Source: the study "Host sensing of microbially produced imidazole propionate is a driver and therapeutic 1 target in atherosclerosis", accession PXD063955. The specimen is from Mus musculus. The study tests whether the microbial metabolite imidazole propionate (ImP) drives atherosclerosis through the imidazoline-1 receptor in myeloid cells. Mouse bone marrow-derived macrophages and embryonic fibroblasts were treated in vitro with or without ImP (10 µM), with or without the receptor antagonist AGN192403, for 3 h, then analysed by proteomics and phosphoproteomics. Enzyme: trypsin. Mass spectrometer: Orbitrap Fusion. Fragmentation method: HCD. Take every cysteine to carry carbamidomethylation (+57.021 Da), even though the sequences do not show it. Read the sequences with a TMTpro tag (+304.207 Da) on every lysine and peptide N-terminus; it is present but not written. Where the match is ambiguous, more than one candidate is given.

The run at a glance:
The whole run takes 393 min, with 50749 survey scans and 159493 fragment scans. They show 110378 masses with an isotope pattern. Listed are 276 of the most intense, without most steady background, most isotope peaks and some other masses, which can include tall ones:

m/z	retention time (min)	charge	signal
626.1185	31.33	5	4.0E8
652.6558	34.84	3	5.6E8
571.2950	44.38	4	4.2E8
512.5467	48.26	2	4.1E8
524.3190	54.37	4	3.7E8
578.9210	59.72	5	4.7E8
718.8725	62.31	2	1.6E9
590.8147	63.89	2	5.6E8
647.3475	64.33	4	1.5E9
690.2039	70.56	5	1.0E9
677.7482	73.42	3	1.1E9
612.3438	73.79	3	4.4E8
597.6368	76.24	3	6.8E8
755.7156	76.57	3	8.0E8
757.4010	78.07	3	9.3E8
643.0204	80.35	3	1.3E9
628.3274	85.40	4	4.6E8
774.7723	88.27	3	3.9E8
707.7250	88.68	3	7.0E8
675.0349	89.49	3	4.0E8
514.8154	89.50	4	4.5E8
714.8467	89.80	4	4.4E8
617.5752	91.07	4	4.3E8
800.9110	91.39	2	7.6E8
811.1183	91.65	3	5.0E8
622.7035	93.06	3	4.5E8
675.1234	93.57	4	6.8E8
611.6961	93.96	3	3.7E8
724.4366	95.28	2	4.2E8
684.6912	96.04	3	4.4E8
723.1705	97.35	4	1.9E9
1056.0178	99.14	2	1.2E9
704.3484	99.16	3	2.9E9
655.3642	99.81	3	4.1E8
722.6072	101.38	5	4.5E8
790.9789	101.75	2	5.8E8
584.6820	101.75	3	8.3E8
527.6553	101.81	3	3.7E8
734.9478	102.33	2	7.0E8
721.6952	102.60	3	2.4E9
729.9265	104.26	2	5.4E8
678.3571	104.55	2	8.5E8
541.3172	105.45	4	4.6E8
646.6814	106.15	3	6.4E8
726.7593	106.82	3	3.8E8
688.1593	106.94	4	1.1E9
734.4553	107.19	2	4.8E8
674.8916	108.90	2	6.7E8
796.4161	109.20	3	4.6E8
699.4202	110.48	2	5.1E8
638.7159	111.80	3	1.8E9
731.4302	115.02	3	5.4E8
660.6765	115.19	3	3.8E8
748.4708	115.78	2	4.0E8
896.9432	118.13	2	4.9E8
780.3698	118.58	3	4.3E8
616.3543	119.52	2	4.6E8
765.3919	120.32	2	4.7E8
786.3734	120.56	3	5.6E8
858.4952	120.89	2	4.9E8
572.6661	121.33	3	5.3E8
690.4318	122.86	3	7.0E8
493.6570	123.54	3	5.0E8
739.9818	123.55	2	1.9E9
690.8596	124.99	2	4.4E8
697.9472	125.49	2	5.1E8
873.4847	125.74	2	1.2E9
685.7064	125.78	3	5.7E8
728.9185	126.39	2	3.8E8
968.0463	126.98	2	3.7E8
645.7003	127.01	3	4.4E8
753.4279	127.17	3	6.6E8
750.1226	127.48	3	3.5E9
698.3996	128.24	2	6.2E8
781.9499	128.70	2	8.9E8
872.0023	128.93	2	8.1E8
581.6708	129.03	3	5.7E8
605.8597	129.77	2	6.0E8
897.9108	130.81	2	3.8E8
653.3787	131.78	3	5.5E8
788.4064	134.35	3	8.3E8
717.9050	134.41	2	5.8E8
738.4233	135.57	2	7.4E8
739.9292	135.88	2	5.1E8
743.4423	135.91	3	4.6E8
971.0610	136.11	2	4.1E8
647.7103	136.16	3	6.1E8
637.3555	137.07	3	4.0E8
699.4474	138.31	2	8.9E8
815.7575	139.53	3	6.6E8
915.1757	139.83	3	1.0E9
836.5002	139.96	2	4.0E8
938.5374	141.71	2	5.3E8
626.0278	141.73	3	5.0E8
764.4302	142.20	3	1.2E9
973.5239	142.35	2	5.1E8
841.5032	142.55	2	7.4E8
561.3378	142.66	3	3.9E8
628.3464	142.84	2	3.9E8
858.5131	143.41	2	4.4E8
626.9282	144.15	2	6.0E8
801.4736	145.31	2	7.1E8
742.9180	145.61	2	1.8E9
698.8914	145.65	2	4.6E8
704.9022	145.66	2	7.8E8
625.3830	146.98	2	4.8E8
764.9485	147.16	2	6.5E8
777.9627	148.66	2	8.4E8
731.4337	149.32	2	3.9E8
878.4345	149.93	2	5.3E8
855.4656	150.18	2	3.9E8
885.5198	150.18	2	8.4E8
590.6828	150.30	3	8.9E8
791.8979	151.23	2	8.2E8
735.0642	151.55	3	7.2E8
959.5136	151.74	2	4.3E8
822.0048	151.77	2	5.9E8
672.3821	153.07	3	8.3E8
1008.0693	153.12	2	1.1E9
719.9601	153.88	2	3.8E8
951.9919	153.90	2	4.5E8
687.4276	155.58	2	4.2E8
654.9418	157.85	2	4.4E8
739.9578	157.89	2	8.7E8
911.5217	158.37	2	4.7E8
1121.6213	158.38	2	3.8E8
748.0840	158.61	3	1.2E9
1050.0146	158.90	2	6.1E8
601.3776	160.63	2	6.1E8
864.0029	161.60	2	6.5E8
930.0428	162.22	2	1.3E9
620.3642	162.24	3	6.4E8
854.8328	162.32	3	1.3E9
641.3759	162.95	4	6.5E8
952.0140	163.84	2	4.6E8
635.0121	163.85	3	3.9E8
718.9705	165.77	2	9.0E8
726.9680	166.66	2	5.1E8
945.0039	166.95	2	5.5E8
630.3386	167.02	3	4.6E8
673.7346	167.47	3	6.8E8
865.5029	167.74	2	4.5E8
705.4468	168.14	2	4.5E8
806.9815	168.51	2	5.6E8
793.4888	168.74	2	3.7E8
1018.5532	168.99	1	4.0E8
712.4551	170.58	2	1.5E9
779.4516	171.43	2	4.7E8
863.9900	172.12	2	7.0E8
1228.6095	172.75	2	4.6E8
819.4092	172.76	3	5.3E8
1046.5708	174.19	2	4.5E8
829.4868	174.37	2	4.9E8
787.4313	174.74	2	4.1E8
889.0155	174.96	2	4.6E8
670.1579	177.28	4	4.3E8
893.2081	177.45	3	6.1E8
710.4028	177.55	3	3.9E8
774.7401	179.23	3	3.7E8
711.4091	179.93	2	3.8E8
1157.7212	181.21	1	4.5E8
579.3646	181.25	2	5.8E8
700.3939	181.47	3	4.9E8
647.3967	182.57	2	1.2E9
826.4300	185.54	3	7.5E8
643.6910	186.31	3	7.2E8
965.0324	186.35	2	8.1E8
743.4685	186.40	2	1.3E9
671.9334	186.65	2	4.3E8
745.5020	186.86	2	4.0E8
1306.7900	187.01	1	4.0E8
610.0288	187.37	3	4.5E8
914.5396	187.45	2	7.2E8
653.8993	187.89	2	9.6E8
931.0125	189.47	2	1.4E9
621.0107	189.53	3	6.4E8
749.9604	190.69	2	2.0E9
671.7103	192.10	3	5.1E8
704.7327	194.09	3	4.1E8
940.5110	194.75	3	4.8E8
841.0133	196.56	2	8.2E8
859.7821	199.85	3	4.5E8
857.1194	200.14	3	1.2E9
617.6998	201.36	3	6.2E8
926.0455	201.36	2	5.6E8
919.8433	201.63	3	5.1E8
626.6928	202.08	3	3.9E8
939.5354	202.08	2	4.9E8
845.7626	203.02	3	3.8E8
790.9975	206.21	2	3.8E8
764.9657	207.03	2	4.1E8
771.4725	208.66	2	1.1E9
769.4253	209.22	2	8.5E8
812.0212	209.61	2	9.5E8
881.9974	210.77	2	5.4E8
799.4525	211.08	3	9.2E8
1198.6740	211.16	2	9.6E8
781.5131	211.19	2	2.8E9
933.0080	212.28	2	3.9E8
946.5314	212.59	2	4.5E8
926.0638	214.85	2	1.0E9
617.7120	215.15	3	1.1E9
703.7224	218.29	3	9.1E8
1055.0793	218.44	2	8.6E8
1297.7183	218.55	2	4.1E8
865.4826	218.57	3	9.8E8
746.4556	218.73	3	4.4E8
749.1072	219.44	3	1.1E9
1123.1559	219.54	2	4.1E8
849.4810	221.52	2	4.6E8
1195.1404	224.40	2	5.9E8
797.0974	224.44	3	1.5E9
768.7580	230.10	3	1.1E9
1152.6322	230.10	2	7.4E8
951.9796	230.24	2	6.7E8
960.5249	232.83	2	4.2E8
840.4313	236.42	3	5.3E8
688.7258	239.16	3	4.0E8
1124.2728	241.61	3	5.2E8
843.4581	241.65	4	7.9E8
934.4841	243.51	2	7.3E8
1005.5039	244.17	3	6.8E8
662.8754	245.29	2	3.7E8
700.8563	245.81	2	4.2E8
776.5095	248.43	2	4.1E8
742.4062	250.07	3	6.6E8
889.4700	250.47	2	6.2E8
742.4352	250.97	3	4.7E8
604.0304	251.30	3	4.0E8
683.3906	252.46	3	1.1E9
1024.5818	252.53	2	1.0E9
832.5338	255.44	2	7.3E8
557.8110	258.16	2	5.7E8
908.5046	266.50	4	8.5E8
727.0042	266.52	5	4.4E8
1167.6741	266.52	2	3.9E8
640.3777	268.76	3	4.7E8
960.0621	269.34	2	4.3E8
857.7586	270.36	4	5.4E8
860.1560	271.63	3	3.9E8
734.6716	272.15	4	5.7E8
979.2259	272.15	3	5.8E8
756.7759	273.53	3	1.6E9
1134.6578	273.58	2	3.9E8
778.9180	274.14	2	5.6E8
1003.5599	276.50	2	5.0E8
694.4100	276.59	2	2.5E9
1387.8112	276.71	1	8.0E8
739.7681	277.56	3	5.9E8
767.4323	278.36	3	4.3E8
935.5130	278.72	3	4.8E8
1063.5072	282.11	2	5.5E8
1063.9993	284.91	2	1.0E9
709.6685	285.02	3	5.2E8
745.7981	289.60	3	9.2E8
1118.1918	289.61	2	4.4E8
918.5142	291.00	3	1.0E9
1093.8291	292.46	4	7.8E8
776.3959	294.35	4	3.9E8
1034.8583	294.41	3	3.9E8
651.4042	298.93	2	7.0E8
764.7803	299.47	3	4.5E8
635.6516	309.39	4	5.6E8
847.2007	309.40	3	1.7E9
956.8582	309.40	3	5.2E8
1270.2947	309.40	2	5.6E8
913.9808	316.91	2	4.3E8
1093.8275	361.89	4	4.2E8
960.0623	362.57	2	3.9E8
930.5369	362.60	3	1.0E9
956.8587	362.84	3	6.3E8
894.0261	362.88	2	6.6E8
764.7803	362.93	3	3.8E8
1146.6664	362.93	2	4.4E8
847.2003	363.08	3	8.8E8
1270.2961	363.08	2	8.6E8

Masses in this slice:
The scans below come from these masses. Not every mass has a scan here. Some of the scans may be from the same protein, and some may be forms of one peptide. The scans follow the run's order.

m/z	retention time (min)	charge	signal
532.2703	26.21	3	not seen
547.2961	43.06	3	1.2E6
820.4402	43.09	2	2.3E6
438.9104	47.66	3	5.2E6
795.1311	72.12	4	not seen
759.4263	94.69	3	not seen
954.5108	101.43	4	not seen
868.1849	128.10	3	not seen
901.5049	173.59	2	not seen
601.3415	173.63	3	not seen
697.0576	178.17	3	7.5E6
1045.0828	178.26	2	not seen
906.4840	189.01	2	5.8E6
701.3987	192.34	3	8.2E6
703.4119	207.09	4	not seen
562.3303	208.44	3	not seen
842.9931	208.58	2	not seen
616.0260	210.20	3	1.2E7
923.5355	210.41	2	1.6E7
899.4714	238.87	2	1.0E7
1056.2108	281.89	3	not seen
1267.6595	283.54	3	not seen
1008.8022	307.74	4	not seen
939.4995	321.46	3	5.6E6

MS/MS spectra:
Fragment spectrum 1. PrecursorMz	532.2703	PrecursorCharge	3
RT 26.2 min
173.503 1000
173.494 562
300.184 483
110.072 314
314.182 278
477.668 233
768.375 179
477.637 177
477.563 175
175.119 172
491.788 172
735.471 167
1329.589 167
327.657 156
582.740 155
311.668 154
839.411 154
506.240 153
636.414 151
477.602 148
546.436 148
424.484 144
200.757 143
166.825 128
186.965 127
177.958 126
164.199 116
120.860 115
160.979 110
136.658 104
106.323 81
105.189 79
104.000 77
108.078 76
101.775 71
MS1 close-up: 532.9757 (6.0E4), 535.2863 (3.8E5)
Peaks accounted for: immonium H 110.072 | y1 175.119 | b3^2+ 314.182 | y4 506.240 | y6 768.375 | y7 839.411
Suggested sequence: QGHEAYVEMAR
How sure: 0.99

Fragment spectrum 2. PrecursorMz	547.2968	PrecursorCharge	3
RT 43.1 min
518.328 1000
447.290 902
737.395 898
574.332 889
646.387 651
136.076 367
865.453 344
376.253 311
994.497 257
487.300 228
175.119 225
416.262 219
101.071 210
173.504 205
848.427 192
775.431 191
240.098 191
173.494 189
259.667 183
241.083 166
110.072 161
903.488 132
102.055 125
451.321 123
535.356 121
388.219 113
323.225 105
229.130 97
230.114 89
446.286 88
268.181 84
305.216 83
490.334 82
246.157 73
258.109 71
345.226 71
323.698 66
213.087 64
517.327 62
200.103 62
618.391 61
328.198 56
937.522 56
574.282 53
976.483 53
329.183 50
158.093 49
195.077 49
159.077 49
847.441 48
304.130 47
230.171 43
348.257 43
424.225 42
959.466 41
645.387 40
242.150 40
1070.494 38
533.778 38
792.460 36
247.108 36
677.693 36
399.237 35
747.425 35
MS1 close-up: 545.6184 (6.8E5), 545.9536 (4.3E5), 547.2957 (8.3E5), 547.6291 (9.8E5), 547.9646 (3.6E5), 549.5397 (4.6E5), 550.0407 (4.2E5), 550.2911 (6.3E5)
Peaks accounted for: immonium Q 101.071 | immonium E 102.055 | immonium Y 136.076 | y1-NH3 158.093 | SA internal 159.077 | y1 175.119 | AQ internal 200.103 | y2-NH3 229.130 | SAA internal 230.114 | QE-H2O internal 240.098 | AAV internal 242.150 | y2 246.157 | QE internal 258.109 | cleaved tag 305.216 | y3-NH3 328.198 | SAAV internal 329.183 | y3 345.226 | a1 348.257 | b1 376.253 | y4-NH3 399.237 | y4 416.262 | y8-H2O^2+ 424.225 | b2 447.290 | y5 487.300 | a3 490.334 | b3 518.328 | y6 574.332 | a4 618.391 | b4 646.387 | y7 737.395 | b5 775.431 | y8-H2O 847.441 | y8-NH3 848.427 | y8 865.453 | b6 903.488 | y9-H2O 976.483 | y9 994.497
Suggested sequence: AAAQEQYSAAVAR
How sure: 0.99

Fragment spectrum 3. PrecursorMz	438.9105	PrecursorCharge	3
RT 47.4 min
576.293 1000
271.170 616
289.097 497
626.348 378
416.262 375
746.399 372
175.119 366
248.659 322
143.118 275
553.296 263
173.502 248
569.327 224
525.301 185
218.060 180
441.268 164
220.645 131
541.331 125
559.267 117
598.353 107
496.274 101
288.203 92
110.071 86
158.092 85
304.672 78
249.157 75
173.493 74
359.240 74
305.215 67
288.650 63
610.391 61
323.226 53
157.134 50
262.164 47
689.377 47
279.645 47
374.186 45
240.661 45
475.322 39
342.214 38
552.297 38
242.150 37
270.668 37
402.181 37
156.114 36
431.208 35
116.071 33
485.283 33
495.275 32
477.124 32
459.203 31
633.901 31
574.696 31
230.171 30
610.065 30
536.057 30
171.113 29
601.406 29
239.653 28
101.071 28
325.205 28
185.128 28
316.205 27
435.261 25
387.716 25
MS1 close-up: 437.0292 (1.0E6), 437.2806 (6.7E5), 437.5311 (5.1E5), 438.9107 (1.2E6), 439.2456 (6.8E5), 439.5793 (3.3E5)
Peaks accounted for: GI-CO internal 143.118 | AI-CO internal 157.134 | y1-NH3 158.092 | GI internal 171.113 | y1 175.119 | AI internal 185.128 | CG internal 218.060 | GAI internal 242.150 | y2 288.203 | y5^2+ 288.650 | CGA internal 289.097 | cleaved tag 305.215 | y3-NH3 342.214 | y3 359.240 | ICGA internal 402.181 | y4 416.262 | a2 541.331 | y5-NH3 559.267 | b2 569.327 | y5 576.293 | a3 598.353 | b3 626.348 | y6 689.377 | y7 746.399
Suggested sequence: TYGICGAIR
How sure: 0.99

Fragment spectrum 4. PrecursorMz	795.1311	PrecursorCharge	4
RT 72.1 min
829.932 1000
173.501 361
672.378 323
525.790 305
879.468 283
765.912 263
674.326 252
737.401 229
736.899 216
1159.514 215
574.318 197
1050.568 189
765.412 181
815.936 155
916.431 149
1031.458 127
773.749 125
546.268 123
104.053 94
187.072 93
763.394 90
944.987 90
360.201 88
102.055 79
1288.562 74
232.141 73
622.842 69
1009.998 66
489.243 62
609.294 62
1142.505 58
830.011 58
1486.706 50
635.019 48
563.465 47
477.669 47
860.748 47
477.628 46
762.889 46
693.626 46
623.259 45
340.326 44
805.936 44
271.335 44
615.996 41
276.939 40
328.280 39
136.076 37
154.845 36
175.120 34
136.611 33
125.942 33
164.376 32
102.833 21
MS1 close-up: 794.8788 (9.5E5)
Peaks accounted for: none made
Suggested sequence: none found

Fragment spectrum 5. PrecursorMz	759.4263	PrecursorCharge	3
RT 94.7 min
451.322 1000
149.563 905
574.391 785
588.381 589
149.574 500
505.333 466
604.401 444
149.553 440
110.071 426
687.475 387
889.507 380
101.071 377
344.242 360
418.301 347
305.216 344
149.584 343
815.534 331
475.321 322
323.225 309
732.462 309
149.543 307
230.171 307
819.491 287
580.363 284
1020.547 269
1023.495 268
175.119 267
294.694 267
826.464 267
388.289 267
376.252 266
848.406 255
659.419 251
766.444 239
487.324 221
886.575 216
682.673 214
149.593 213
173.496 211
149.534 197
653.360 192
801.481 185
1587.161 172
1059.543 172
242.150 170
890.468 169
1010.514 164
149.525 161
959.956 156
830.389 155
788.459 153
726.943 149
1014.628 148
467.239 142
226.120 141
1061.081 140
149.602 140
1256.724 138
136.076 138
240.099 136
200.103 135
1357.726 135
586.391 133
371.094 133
Peaks accounted for: immonium Q 101.071 | immonium H 110.071 | y2^2+ 294.694 | cleaved tag 305.216 | b1 376.252 | y1 451.322 | b2 475.321 | b3 574.391 | y2 588.381 | y3 659.419 | b4 687.475 | y4 788.459 | b5 815.534 | b6 886.575 | y5 889.507 | b7 1014.628 | y6 1020.547 | b9 1256.724
Suggested sequence: AVVLQAQNQMTEAHK
How sure: 0.99

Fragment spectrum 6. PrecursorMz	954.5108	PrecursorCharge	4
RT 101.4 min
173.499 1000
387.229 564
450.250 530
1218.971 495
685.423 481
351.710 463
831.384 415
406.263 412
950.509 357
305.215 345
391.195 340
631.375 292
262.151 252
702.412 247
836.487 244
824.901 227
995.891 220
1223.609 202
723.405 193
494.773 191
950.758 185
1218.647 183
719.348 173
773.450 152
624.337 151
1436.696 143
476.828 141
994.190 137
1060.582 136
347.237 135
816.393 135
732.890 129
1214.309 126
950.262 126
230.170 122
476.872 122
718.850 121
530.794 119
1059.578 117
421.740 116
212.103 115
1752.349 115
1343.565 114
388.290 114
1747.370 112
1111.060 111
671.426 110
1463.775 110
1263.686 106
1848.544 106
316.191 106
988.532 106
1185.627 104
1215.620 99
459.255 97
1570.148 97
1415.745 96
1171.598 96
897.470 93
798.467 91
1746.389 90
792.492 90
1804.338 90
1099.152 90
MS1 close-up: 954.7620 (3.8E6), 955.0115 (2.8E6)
Peaks accounted for: y2 262.151 | cleaved tag 305.215 | y3 391.195 | b1 406.263 | b3 624.337 | b7^2+ 685.423 | b4 723.405 | b9^2+ 798.467 | y7 831.384 | b5 836.487 | parent-NH3^4+ 950.262 | parent-NH3^4+ iso1 950.509 | parent-NH3^4+ iso2 950.758 | b25^3+ 1214.309 | y19^2+ 1223.609 | y8 1263.686 | y10 1463.775
Suggested sequence: TSMVITKPEGQEQSQVAEKPVEDESR
How sure: 0.90

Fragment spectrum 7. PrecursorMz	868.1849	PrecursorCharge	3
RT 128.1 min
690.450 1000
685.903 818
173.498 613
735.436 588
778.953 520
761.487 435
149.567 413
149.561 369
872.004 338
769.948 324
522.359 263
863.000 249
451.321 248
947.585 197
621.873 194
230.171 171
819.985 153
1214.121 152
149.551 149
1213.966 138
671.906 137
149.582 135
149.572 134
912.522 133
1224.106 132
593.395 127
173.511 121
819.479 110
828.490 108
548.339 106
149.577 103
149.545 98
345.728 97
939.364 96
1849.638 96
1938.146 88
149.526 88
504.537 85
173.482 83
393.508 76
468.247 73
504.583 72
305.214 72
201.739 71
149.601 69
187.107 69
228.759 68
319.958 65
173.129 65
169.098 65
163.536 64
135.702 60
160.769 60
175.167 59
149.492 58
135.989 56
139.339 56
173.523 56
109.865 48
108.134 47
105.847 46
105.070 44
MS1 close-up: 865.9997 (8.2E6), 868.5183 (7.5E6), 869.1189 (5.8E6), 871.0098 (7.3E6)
Peaks accounted for: AP internal 169.098 | VS internal 187.107 | cleaved tag 305.214 | y4^2+ 345.728 | y1 451.321 | y2 522.359 | b4^2+ 548.339 | y3 593.395 | b5^2+ 621.873 | y11-H2O^2+ 671.906 | b6^2+ 685.903 | y4 690.450 | b7^2+ 735.436 | y5 761.487 | b8-H2O^2+ 769.948 | b8^2+ 778.953 | b9-H2O^2+ 819.479 | b9-H2O^2+ iso1 819.985 | b9^2+ 828.490 | b10-H2O^2+ 863.000 | b10^2+ 872.004 | y7 947.585
Suggested sequence: KTEQFQVSVSVAPAAK
How sure: 0.99

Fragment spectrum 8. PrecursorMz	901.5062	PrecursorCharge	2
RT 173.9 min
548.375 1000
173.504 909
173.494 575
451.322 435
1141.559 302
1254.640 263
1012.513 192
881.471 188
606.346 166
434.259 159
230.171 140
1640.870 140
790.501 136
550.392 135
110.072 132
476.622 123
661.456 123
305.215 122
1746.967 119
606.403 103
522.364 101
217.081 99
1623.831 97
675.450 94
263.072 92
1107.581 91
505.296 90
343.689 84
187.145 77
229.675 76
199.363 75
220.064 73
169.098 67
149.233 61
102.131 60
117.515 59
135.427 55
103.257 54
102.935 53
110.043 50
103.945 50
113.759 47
Peaks accounted for: cleaved tag 305.215 | b1 434.259 | y1 451.322 | b2 505.296 | y2 548.375 | b3 606.346 | y3 661.456 | y4 790.501 | b5 881.471 | b6 1012.513 | b7 1141.559 | b8 1254.640
Suggested sequence: EATFQMELPK
How sure: 0.99

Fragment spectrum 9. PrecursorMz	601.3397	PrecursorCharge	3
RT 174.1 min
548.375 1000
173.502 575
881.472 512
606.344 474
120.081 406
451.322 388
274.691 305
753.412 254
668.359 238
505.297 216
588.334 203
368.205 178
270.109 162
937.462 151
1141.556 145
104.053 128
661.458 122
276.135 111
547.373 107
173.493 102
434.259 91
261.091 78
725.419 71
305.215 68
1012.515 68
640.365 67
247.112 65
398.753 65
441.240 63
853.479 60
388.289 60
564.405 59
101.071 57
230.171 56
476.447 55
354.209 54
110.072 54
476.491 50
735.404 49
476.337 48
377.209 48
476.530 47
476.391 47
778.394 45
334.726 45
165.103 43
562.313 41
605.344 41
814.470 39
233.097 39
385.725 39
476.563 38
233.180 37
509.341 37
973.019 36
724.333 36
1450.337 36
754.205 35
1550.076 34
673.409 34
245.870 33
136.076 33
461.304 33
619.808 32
Same neutral mass as scan 8, at another charge and at about the same time. Recurring here: scan 8's b2, b3, b5, b6, b7, y1, y2 and y3.
Peaks accounted for: immonium Q 101.071 | immonium M 104.053 | immonium F 120.081 | ME-CO internal 233.097 | ME internal 261.091 | y2^2+ 274.691 | FQ internal 276.135 | cleaved tag 305.215 | b1 434.259 | y1 451.322 | b2 505.297 | y2 548.375 | b3-H2O 588.334 | b3 606.344 | y3 661.458 | a4 725.419 | b4-H2O 735.404 | b4 753.412 | a5 853.479 | b5 881.472 | b6 1012.515 | b7 1141.556
Suggested sequence: EATFQMELPK
How sure: 0.99

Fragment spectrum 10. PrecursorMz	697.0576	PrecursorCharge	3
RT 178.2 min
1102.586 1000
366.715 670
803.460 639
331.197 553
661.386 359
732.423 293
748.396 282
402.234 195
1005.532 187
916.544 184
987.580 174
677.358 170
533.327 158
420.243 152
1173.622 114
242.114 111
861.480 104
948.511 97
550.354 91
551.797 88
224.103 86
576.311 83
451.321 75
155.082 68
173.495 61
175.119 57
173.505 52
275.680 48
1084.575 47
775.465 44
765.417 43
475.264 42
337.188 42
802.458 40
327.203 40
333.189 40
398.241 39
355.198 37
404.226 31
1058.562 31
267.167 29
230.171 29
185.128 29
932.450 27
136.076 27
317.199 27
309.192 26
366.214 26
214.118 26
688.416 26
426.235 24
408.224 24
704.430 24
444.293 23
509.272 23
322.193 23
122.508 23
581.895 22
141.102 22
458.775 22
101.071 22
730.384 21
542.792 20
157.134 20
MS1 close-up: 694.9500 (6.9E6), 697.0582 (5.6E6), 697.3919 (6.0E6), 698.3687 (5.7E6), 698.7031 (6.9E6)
Peaks accounted for: immonium Q 101.071 | PG internal 155.082 | AL-CO internal 157.134 | y1 175.119 | AL internal 185.128 | PGS-H2O internal 224.103 | PGS internal 242.114 | AALA internal 327.203 | y3 333.189 | PGSL internal 355.198 | y4 404.226 | b1 420.243 | PGSLA internal 426.235 | y5 475.264 | b2 533.327 | y12-H2O^2+ 542.792 | y12^2+ 551.797 | y6 576.311 | b3 661.386 | y7 677.358 | a4 704.430 | y8-H2O 730.384 | b4 732.423 | y8 748.396 | a5 775.465 | b5 803.460 | y9 861.480 | b6 916.544 | y10 948.511 | b7 987.580 | y11 1005.532 | y12-H2O 1084.575 | y12 1102.586 | y13 1173.622
Suggested sequence: DLQAALAPGSLATTAAGTR
How sure: 0.99

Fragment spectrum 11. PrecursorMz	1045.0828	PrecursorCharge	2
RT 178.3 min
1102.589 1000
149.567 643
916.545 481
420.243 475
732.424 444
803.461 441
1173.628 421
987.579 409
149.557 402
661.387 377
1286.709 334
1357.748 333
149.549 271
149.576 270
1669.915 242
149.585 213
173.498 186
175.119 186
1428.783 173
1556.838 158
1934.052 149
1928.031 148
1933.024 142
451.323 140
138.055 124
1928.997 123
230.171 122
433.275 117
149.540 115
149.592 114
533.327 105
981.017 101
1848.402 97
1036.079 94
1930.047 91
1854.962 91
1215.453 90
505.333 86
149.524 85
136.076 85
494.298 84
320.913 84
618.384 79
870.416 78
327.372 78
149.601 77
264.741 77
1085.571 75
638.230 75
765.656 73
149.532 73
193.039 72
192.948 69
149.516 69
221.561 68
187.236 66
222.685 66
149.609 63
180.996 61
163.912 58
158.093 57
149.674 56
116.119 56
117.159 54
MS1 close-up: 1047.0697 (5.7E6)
Same neutral mass as scan 10, at another charge and at about the same time. Recurring here: scan 10's b3, b4, b5, b6, b7, y1, y12 and y13.
Peaks accounted for: y1-NH3 158.093 | y1 175.119 | b1 420.243 | a2 505.333 | b2 533.327 | b3 661.387 | b4 732.424 | b5 803.461 | b6 916.545 | b7 987.579 | parent-H2O^2+ 1036.079 | y12-NH3 1085.571 | y12 1102.589 | y13 1173.628 | y14 1286.709 | y15 1357.748 | y16 1428.783 | y17 1556.838 | y18 1669.915
Suggested sequence: DLQAALAPGSLATTAAGTR
How sure: 0.90

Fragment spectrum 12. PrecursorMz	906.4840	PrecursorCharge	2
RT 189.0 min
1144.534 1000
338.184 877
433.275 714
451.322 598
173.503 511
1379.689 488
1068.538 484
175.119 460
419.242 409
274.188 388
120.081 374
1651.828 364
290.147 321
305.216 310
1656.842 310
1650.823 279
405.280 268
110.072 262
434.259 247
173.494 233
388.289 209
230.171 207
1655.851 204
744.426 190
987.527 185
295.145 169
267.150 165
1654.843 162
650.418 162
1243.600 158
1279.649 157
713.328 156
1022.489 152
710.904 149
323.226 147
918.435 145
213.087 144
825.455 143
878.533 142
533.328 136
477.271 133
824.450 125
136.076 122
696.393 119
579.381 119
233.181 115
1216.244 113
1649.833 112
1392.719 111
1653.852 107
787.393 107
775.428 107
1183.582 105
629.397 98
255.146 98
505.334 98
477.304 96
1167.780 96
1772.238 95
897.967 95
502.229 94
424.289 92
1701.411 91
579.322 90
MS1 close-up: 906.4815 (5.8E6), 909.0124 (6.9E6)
Peaks accounted for: immonium Y 136.076 | y1 175.119 | cleaved tag 305.216 | y2 338.184 | a1 405.280 | b1 433.275 | b3 629.397 | y5 713.328 | b4 744.426 | parent-NH3^2+ 897.967 | y8 1068.538 | y11 1379.689
Suggested sequence: QPVDLLEYPDYR
How sure: 0.90
Probable co-eluting peptide: EVYQPGSVLDFPR [z=2] - y3 419.242 | b2 533.328 | b3 696.393 | b4 824.450 | y9 987.527

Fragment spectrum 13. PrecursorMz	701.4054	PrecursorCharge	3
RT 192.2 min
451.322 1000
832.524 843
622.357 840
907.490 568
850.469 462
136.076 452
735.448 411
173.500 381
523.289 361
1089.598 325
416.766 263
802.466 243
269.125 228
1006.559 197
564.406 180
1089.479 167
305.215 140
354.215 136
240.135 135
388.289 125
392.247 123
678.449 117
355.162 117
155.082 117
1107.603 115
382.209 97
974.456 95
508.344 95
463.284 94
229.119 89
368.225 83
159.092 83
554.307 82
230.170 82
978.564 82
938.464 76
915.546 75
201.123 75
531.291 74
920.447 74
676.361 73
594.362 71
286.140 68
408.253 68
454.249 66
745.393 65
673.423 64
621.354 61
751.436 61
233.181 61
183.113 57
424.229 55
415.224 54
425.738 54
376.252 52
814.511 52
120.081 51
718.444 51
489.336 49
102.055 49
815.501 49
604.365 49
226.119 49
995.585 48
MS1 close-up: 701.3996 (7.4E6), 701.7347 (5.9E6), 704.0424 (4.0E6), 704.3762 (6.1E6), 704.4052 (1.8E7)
Peaks accounted for: immonium Y 136.076 | PG internal 155.082 | VT-H2O internal 183.113 | VT internal 201.123 | ID internal 229.119 | PGN internal 269.125 | IDG internal 286.140 | cleaved tag 305.215 | PGNI internal 382.209 | b1 392.247 | y5-NH3^2+ 408.253 | y5^2+ 416.766 | y1 451.322 | b2 523.289 | y2 564.406 | a3 594.362 | b3 622.357 | y3 678.449 | y4-NH3 718.444 | b4 735.448 | y5-NH3 815.501 | y5 832.524 | b5 850.469 | b6 907.490 | y6-NH3 978.564 | y6 995.585 | b7 1006.559 | b8-H2O 1089.598 | b8 1107.603
Suggested sequence: SMVIDGVTYPGNIK
How sure: 0.90

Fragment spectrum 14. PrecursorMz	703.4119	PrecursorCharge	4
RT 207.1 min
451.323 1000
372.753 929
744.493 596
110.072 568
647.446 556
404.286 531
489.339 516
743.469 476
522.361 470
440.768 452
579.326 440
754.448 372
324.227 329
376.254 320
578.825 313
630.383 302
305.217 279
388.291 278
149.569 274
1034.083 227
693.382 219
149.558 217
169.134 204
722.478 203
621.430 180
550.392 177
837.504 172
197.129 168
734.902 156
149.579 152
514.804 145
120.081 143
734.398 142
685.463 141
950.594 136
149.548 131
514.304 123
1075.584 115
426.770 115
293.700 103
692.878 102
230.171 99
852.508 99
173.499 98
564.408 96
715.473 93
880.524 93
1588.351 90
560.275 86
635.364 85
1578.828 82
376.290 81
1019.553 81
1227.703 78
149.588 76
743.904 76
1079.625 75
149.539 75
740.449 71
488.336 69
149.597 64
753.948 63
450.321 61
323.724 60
Peaks accounted for: immonium F 120.081 | cleaved tag 305.217 | y3^2+ 324.227 | y4^2+ 372.753 | b1 376.254 | y1 451.323 | b2 489.339 | y2 550.392 | PVFTD internal 560.275 | y3 647.446 | b4 685.463 | y4 744.493 | b9^2+ 754.448 | b11^2+ 852.508 | b14^2+ 1034.083 | b8 1075.584
Suggested sequence: ALPVSGMDKPVFTDPPVK
How sure: 0.99

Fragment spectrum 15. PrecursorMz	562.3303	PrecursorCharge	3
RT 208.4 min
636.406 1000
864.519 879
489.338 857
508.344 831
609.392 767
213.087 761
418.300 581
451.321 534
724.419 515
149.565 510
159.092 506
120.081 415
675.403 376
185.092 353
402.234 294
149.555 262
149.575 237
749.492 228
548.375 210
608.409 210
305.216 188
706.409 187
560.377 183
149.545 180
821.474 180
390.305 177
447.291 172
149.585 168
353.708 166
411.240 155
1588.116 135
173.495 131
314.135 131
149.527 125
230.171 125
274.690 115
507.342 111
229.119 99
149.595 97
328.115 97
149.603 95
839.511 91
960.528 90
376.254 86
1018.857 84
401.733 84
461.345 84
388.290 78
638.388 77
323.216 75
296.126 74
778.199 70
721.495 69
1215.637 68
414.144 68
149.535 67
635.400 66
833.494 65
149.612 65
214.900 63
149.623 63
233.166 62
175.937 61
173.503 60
Peaks accounted for: immonium F 120.081 | DP-CO internal 185.092 | DP internal 213.087 | LD internal 229.119 | PDT-H2O internal 296.126 | cleaved tag 305.216 | PDT internal 314.135 | DPD internal 328.115 | y4-H2O^2+ 353.708 | a1 390.305 | y5-H2O^2+ 402.234 | y5^2+ 411.240 | b1 418.300 | y1 451.321 | a2 461.345 | b2 489.338 | y2 508.344 | a3 608.409 | y3 609.392 | b3 636.406 | y4-H2O 706.409 | a4 721.495 | y4 724.419 | b4 749.492 | y5 821.474 | b5 864.519
Suggested sequence: LAFLDPDTGK
How sure: 0.99

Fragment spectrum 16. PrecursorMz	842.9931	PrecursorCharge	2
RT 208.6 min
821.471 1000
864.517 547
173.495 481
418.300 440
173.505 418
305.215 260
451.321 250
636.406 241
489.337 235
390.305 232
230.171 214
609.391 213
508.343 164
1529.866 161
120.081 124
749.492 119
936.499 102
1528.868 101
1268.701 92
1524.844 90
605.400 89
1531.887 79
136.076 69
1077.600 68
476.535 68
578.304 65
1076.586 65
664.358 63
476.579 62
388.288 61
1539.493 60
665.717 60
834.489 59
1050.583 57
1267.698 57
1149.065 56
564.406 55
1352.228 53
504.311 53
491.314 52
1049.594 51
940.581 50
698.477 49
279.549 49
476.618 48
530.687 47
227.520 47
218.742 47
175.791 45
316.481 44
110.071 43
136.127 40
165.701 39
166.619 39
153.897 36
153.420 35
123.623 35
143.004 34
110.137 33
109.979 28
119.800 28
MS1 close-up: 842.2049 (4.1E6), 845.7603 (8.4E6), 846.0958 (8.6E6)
Same neutral mass as scan 15, in a different charge state and at about the same time. Shared peaks include that scan's b2, b3, b4, b5, y1, y2, y3 and y5.
Peaks accounted for: immonium F 120.081 | cleaved tag 305.215 | a1 390.305 | b1 418.300 | y1 451.321 | b2 489.337 | y2-NH3 491.314 | y2 508.343 | y3 609.391 | b3 636.406 | b4 749.492 | y5 821.471 | parent-NH3^2+ 834.489 | b5 864.517 | y6 936.499 | y9 1267.698
Suggested sequence: LAFLDPDTGK
How sure: 0.99

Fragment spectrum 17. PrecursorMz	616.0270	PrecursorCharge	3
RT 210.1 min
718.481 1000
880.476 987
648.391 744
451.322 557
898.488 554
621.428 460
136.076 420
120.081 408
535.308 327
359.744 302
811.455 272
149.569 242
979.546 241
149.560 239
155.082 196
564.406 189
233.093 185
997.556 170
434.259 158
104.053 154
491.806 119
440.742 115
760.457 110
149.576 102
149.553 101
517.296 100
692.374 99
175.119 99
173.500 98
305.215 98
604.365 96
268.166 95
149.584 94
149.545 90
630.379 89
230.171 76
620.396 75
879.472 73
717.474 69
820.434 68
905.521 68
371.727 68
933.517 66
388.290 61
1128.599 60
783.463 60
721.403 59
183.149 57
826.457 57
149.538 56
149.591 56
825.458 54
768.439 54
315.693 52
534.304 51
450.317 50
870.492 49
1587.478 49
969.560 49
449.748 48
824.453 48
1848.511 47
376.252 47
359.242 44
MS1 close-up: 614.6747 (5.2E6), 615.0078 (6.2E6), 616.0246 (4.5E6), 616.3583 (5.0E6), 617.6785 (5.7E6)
Peaks accounted for: immonium M 104.053 | immonium Y 136.076 | PG internal 155.082 | PGL internal 268.166 | cleaved tag 305.215 | y4^2+ 359.744 | b1 434.259 | y1 451.322 | b2-H2O 517.296 | b2 535.308 | y2 564.406 | a3 620.396 | y3 621.428 | b3-H2O 630.379 | b3 648.391 | y4 718.481 | a4 783.463 | b4 811.455 | a5 870.492 | b5-H2O 880.476 | b5 898.488 | a6 969.560 | b6-H2O 979.546 | b6 997.556 | b7 1128.599
Suggested sequence: ETLYSVMPGLK
How sure: 0.99

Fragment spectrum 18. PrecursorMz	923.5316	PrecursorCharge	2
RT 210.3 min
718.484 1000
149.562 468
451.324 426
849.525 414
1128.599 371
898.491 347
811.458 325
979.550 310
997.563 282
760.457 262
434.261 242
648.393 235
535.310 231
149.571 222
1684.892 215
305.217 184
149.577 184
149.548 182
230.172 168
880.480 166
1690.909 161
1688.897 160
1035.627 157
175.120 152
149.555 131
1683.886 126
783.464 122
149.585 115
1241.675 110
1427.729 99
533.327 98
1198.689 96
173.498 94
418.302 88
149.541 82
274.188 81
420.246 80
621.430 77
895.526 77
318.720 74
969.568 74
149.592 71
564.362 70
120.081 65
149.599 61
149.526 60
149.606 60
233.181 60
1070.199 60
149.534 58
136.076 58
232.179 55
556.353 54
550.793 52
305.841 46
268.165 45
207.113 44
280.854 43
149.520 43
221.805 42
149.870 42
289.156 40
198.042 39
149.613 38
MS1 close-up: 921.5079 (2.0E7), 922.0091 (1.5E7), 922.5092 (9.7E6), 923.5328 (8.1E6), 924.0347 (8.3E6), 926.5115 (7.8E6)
The same neutral mass as scan 17, at another charge and at about the same time. Recurring here: that scan's b3, b4, b5, b6, b7, y1, y3 and y4.
Peaks accounted for: immonium Y 136.076 | PGL internal 268.165 | cleaved tag 305.217 | b1 434.261 | y1 451.324 | b2 535.310 | y3 621.430 | b3 648.393 | y4 718.484 | a4 783.464 | b4 811.458 | y5 849.525 | b5-H2O 880.480 | b5 898.491 | a6 969.568 | b6-H2O 979.550 | b6 997.563 | y7 1035.627 | b7 1128.599 | y8 1198.689
Suggested sequence: ETLYSVMPGLK
How sure: 0.99

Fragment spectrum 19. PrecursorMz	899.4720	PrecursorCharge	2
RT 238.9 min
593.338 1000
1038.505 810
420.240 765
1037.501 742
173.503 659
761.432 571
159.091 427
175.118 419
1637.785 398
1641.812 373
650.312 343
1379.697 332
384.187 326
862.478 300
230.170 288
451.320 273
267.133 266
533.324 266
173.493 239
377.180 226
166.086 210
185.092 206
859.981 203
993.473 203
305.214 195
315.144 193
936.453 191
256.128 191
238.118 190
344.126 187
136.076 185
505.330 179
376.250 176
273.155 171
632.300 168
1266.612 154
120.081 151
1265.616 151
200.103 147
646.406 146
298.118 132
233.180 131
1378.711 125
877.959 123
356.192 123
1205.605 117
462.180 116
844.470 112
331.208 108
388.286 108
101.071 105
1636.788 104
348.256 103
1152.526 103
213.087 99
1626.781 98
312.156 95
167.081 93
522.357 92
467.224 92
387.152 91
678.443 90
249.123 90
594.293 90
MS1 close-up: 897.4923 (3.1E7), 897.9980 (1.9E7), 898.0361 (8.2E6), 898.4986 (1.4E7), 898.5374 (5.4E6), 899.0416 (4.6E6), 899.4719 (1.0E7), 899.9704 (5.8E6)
Peaks accounted for: immonium F 120.081 | y1 175.118 | cleaved tag 305.214 | PMD internal 344.126 | b1 420.240 | a2 505.330 | b2 533.324 | y5 593.338 | b3 646.406 | b4 761.432 | b5-H2O 844.470 | b5 862.478 | y8 936.453 | y9 1037.501 | y9 iso1 1038.505 | y10 1152.526 | b8 1205.605 | y11 1265.616 | y11 iso1 1266.612 | y12 1378.711
Suggested sequence: DIIDTPMDFATVR
How sure: 0.99

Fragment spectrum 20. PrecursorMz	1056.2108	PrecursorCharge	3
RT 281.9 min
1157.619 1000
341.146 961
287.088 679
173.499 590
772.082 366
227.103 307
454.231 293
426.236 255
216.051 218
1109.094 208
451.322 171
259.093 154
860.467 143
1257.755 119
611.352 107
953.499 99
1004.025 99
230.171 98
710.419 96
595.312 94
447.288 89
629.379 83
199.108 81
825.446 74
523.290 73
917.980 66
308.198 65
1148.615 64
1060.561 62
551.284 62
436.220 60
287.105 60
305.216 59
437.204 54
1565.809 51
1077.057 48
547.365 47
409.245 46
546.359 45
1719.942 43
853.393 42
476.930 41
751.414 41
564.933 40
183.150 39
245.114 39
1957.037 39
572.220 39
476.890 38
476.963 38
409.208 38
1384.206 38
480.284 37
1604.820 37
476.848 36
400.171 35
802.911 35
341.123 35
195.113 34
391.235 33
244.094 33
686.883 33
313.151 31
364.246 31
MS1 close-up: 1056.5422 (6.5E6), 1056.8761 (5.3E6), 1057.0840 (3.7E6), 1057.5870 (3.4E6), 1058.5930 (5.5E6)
Peaks accounted for: none made
Suggested sequence: no confident match

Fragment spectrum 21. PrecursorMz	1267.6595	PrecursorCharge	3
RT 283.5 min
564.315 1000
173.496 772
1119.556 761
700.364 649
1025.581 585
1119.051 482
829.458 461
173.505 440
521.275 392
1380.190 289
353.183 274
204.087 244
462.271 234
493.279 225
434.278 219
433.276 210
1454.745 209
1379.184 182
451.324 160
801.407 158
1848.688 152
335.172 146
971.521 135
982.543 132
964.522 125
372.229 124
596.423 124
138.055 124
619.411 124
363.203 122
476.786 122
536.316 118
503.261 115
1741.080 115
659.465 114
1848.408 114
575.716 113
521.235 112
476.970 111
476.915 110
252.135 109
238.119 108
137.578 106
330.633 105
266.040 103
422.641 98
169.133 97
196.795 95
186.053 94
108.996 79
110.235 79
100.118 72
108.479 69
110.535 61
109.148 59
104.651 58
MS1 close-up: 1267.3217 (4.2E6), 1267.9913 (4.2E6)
Peaks accounted for: none made
Suggested sequence: no reliable match

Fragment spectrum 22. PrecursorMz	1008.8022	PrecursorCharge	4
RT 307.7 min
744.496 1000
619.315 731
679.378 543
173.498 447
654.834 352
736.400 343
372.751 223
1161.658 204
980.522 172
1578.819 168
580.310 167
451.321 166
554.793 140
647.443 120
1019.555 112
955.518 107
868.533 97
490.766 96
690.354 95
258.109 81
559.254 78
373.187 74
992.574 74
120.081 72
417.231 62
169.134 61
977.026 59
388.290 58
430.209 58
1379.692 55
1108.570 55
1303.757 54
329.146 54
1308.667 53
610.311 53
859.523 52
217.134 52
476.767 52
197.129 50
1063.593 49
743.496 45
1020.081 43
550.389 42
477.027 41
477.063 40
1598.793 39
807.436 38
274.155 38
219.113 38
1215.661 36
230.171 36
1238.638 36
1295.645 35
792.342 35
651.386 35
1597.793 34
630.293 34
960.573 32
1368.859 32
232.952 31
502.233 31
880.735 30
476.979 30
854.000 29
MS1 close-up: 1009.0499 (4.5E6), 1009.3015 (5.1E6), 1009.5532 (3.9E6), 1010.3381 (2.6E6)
Against scan 14, this peptide measures about 1221.56 Da heavier. Shared peaks include scan 14's y1, y2, y3, y4 and y4^2+. Moved by the same mass: that scan's b1 to 1597.793 (b13 here).
Peaks accounted for: immonium F 120.081 | PV-CO internal 169.134 | PV internal 197.129 | AF internal 219.113 | QE internal 258.109 | QEA internal 329.146 | y4^2+ 372.751 | PFQ internal 373.187 | GPFQ internal 430.209 | y1 451.321 | PFQE internal 502.233 | y2 550.389 | b3 580.310 | y3 647.443 | a4 651.386 | b4 679.378 | b5 736.400 | y4 744.496 | y5 859.523 | y10^2+ 868.533 | y6 960.573 | b7 980.522 | y13^2+ 1020.081 | y14^2+ 1063.593 | y16^2+ 1161.658 | y9 1303.757 | b10 1308.667 | b11 1379.692 | b25-NH3^2+ 1578.819 | b13 1597.793 | b13 iso1 1598.793
Suggested sequence: GSMVGPFQEAAFALPVSGMDKPVFTDPPVK
How sure: 0.99

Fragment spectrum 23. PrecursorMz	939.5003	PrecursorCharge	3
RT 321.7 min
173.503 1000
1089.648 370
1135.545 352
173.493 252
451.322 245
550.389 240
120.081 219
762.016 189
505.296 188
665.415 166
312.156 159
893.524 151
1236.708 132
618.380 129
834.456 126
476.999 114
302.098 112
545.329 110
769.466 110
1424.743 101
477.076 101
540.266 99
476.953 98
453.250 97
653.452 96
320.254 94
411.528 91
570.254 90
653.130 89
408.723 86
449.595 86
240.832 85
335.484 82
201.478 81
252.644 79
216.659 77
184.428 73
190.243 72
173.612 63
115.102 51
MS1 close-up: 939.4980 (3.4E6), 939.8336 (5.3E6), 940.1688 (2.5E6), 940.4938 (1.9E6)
Peaks accounted for: immonium F 120.081 | DAD internal 302.098 | PVD internal 312.156 | y1 451.322 | b2 505.296 | PVDLD internal 540.266 | y7^2+ 545.329 | y2 550.389 | b3 618.380 | y3 665.415 | b5 834.456 | y5 893.524 | y7 1089.648 | b8 1135.545 | y8 1236.708
Suggested sequence: EALTDADDFGLQFPVDLDVK
How sure: 0.99

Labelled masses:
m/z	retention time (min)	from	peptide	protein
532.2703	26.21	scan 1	QGHEAYVEMAR	Phip
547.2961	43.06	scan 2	AAAQEQYSAAVAR	ITIH4 of Bos taurus, a contaminant
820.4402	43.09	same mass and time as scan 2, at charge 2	AAAQEQYSAAVAR	ITIH4 of Bos taurus, a contaminant
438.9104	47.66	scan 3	TYGICGAIR	Rps21
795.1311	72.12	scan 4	unknown	-
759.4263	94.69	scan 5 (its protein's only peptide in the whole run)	AVVLQAQNQMTEAHK	Anapc5 (rests on one peptide)
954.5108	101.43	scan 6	TSMVITKPEGQEQSQVAEKPVEDESR	ITIH4 of Bos taurus, a contaminant
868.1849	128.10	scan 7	KTEQFQVSVSVAPAAK	ITIH4 of Bos taurus, a contaminant
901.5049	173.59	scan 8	EATFQMELPK	ITIH4 of Bos taurus, a contaminant
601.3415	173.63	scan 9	EATFQMELPK	ITIH4 of Bos taurus, a contaminant
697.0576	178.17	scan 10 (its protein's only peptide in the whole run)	DLQAALAPGSLATTAAGTR	Rrad (rests on one peptide)
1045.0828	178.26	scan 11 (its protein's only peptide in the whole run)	DLQAALAPGSLATTAAGTR	Rrad (rests on one peptide)
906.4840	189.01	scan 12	QPVDLLEYPDYR	Phip
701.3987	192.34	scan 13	SMVIDGVTYPGNIK	ITIH4 of Bos taurus, a contaminant
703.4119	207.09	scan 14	ALPVSGMDKPVFTDPPVK	Pin4
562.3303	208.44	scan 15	LAFLDPDTGK	Phip
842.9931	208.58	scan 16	LAFLDPDTGK	Phip
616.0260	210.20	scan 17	ETLYSVMPGLK	ITIH4 of Bos taurus, a contaminant
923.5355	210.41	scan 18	ETLYSVMPGLK	ITIH4 of Bos taurus, a contaminant
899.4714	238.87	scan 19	DIIDTPMDFATVR	Phip
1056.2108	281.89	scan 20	unknown	-
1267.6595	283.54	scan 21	unknown	-
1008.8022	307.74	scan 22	GSMVGPFQEAAFALPVSGMDKPVFTDPPVK	Pin4
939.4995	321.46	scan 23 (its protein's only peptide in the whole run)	EALTDADDFGLQFPVDLDVK	Plscr3 (rests on one peptide)

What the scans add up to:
- Scans 1, 12, 15, 16 and 19: 4 peptides of PH-interacting protein (Phip, Q8VDD9). These scans cover residues 969-979, 1023-1032 and 1343-1367 of its 1821 residues.
- Scans 2, 6, 7, 8, 9, 13, 17 and 18: 6 peptides of Inter-alpha-trypsin inhibitor heavy chain H4 (ITIH4, Q3T052, Bos taurus), a common contaminant. These scans cover residues 67-76, 84-97, 100-112, 125-140, 590-615 and 802-812 of its 916 residues.
- Scans 14 and 22: 2 peptides of Peptidyl-prolyl cis-trans isomerase NIMA-interacting 4 (Pin4, Q9CWW6). These scans cover residues 88-117 of its 131 residues.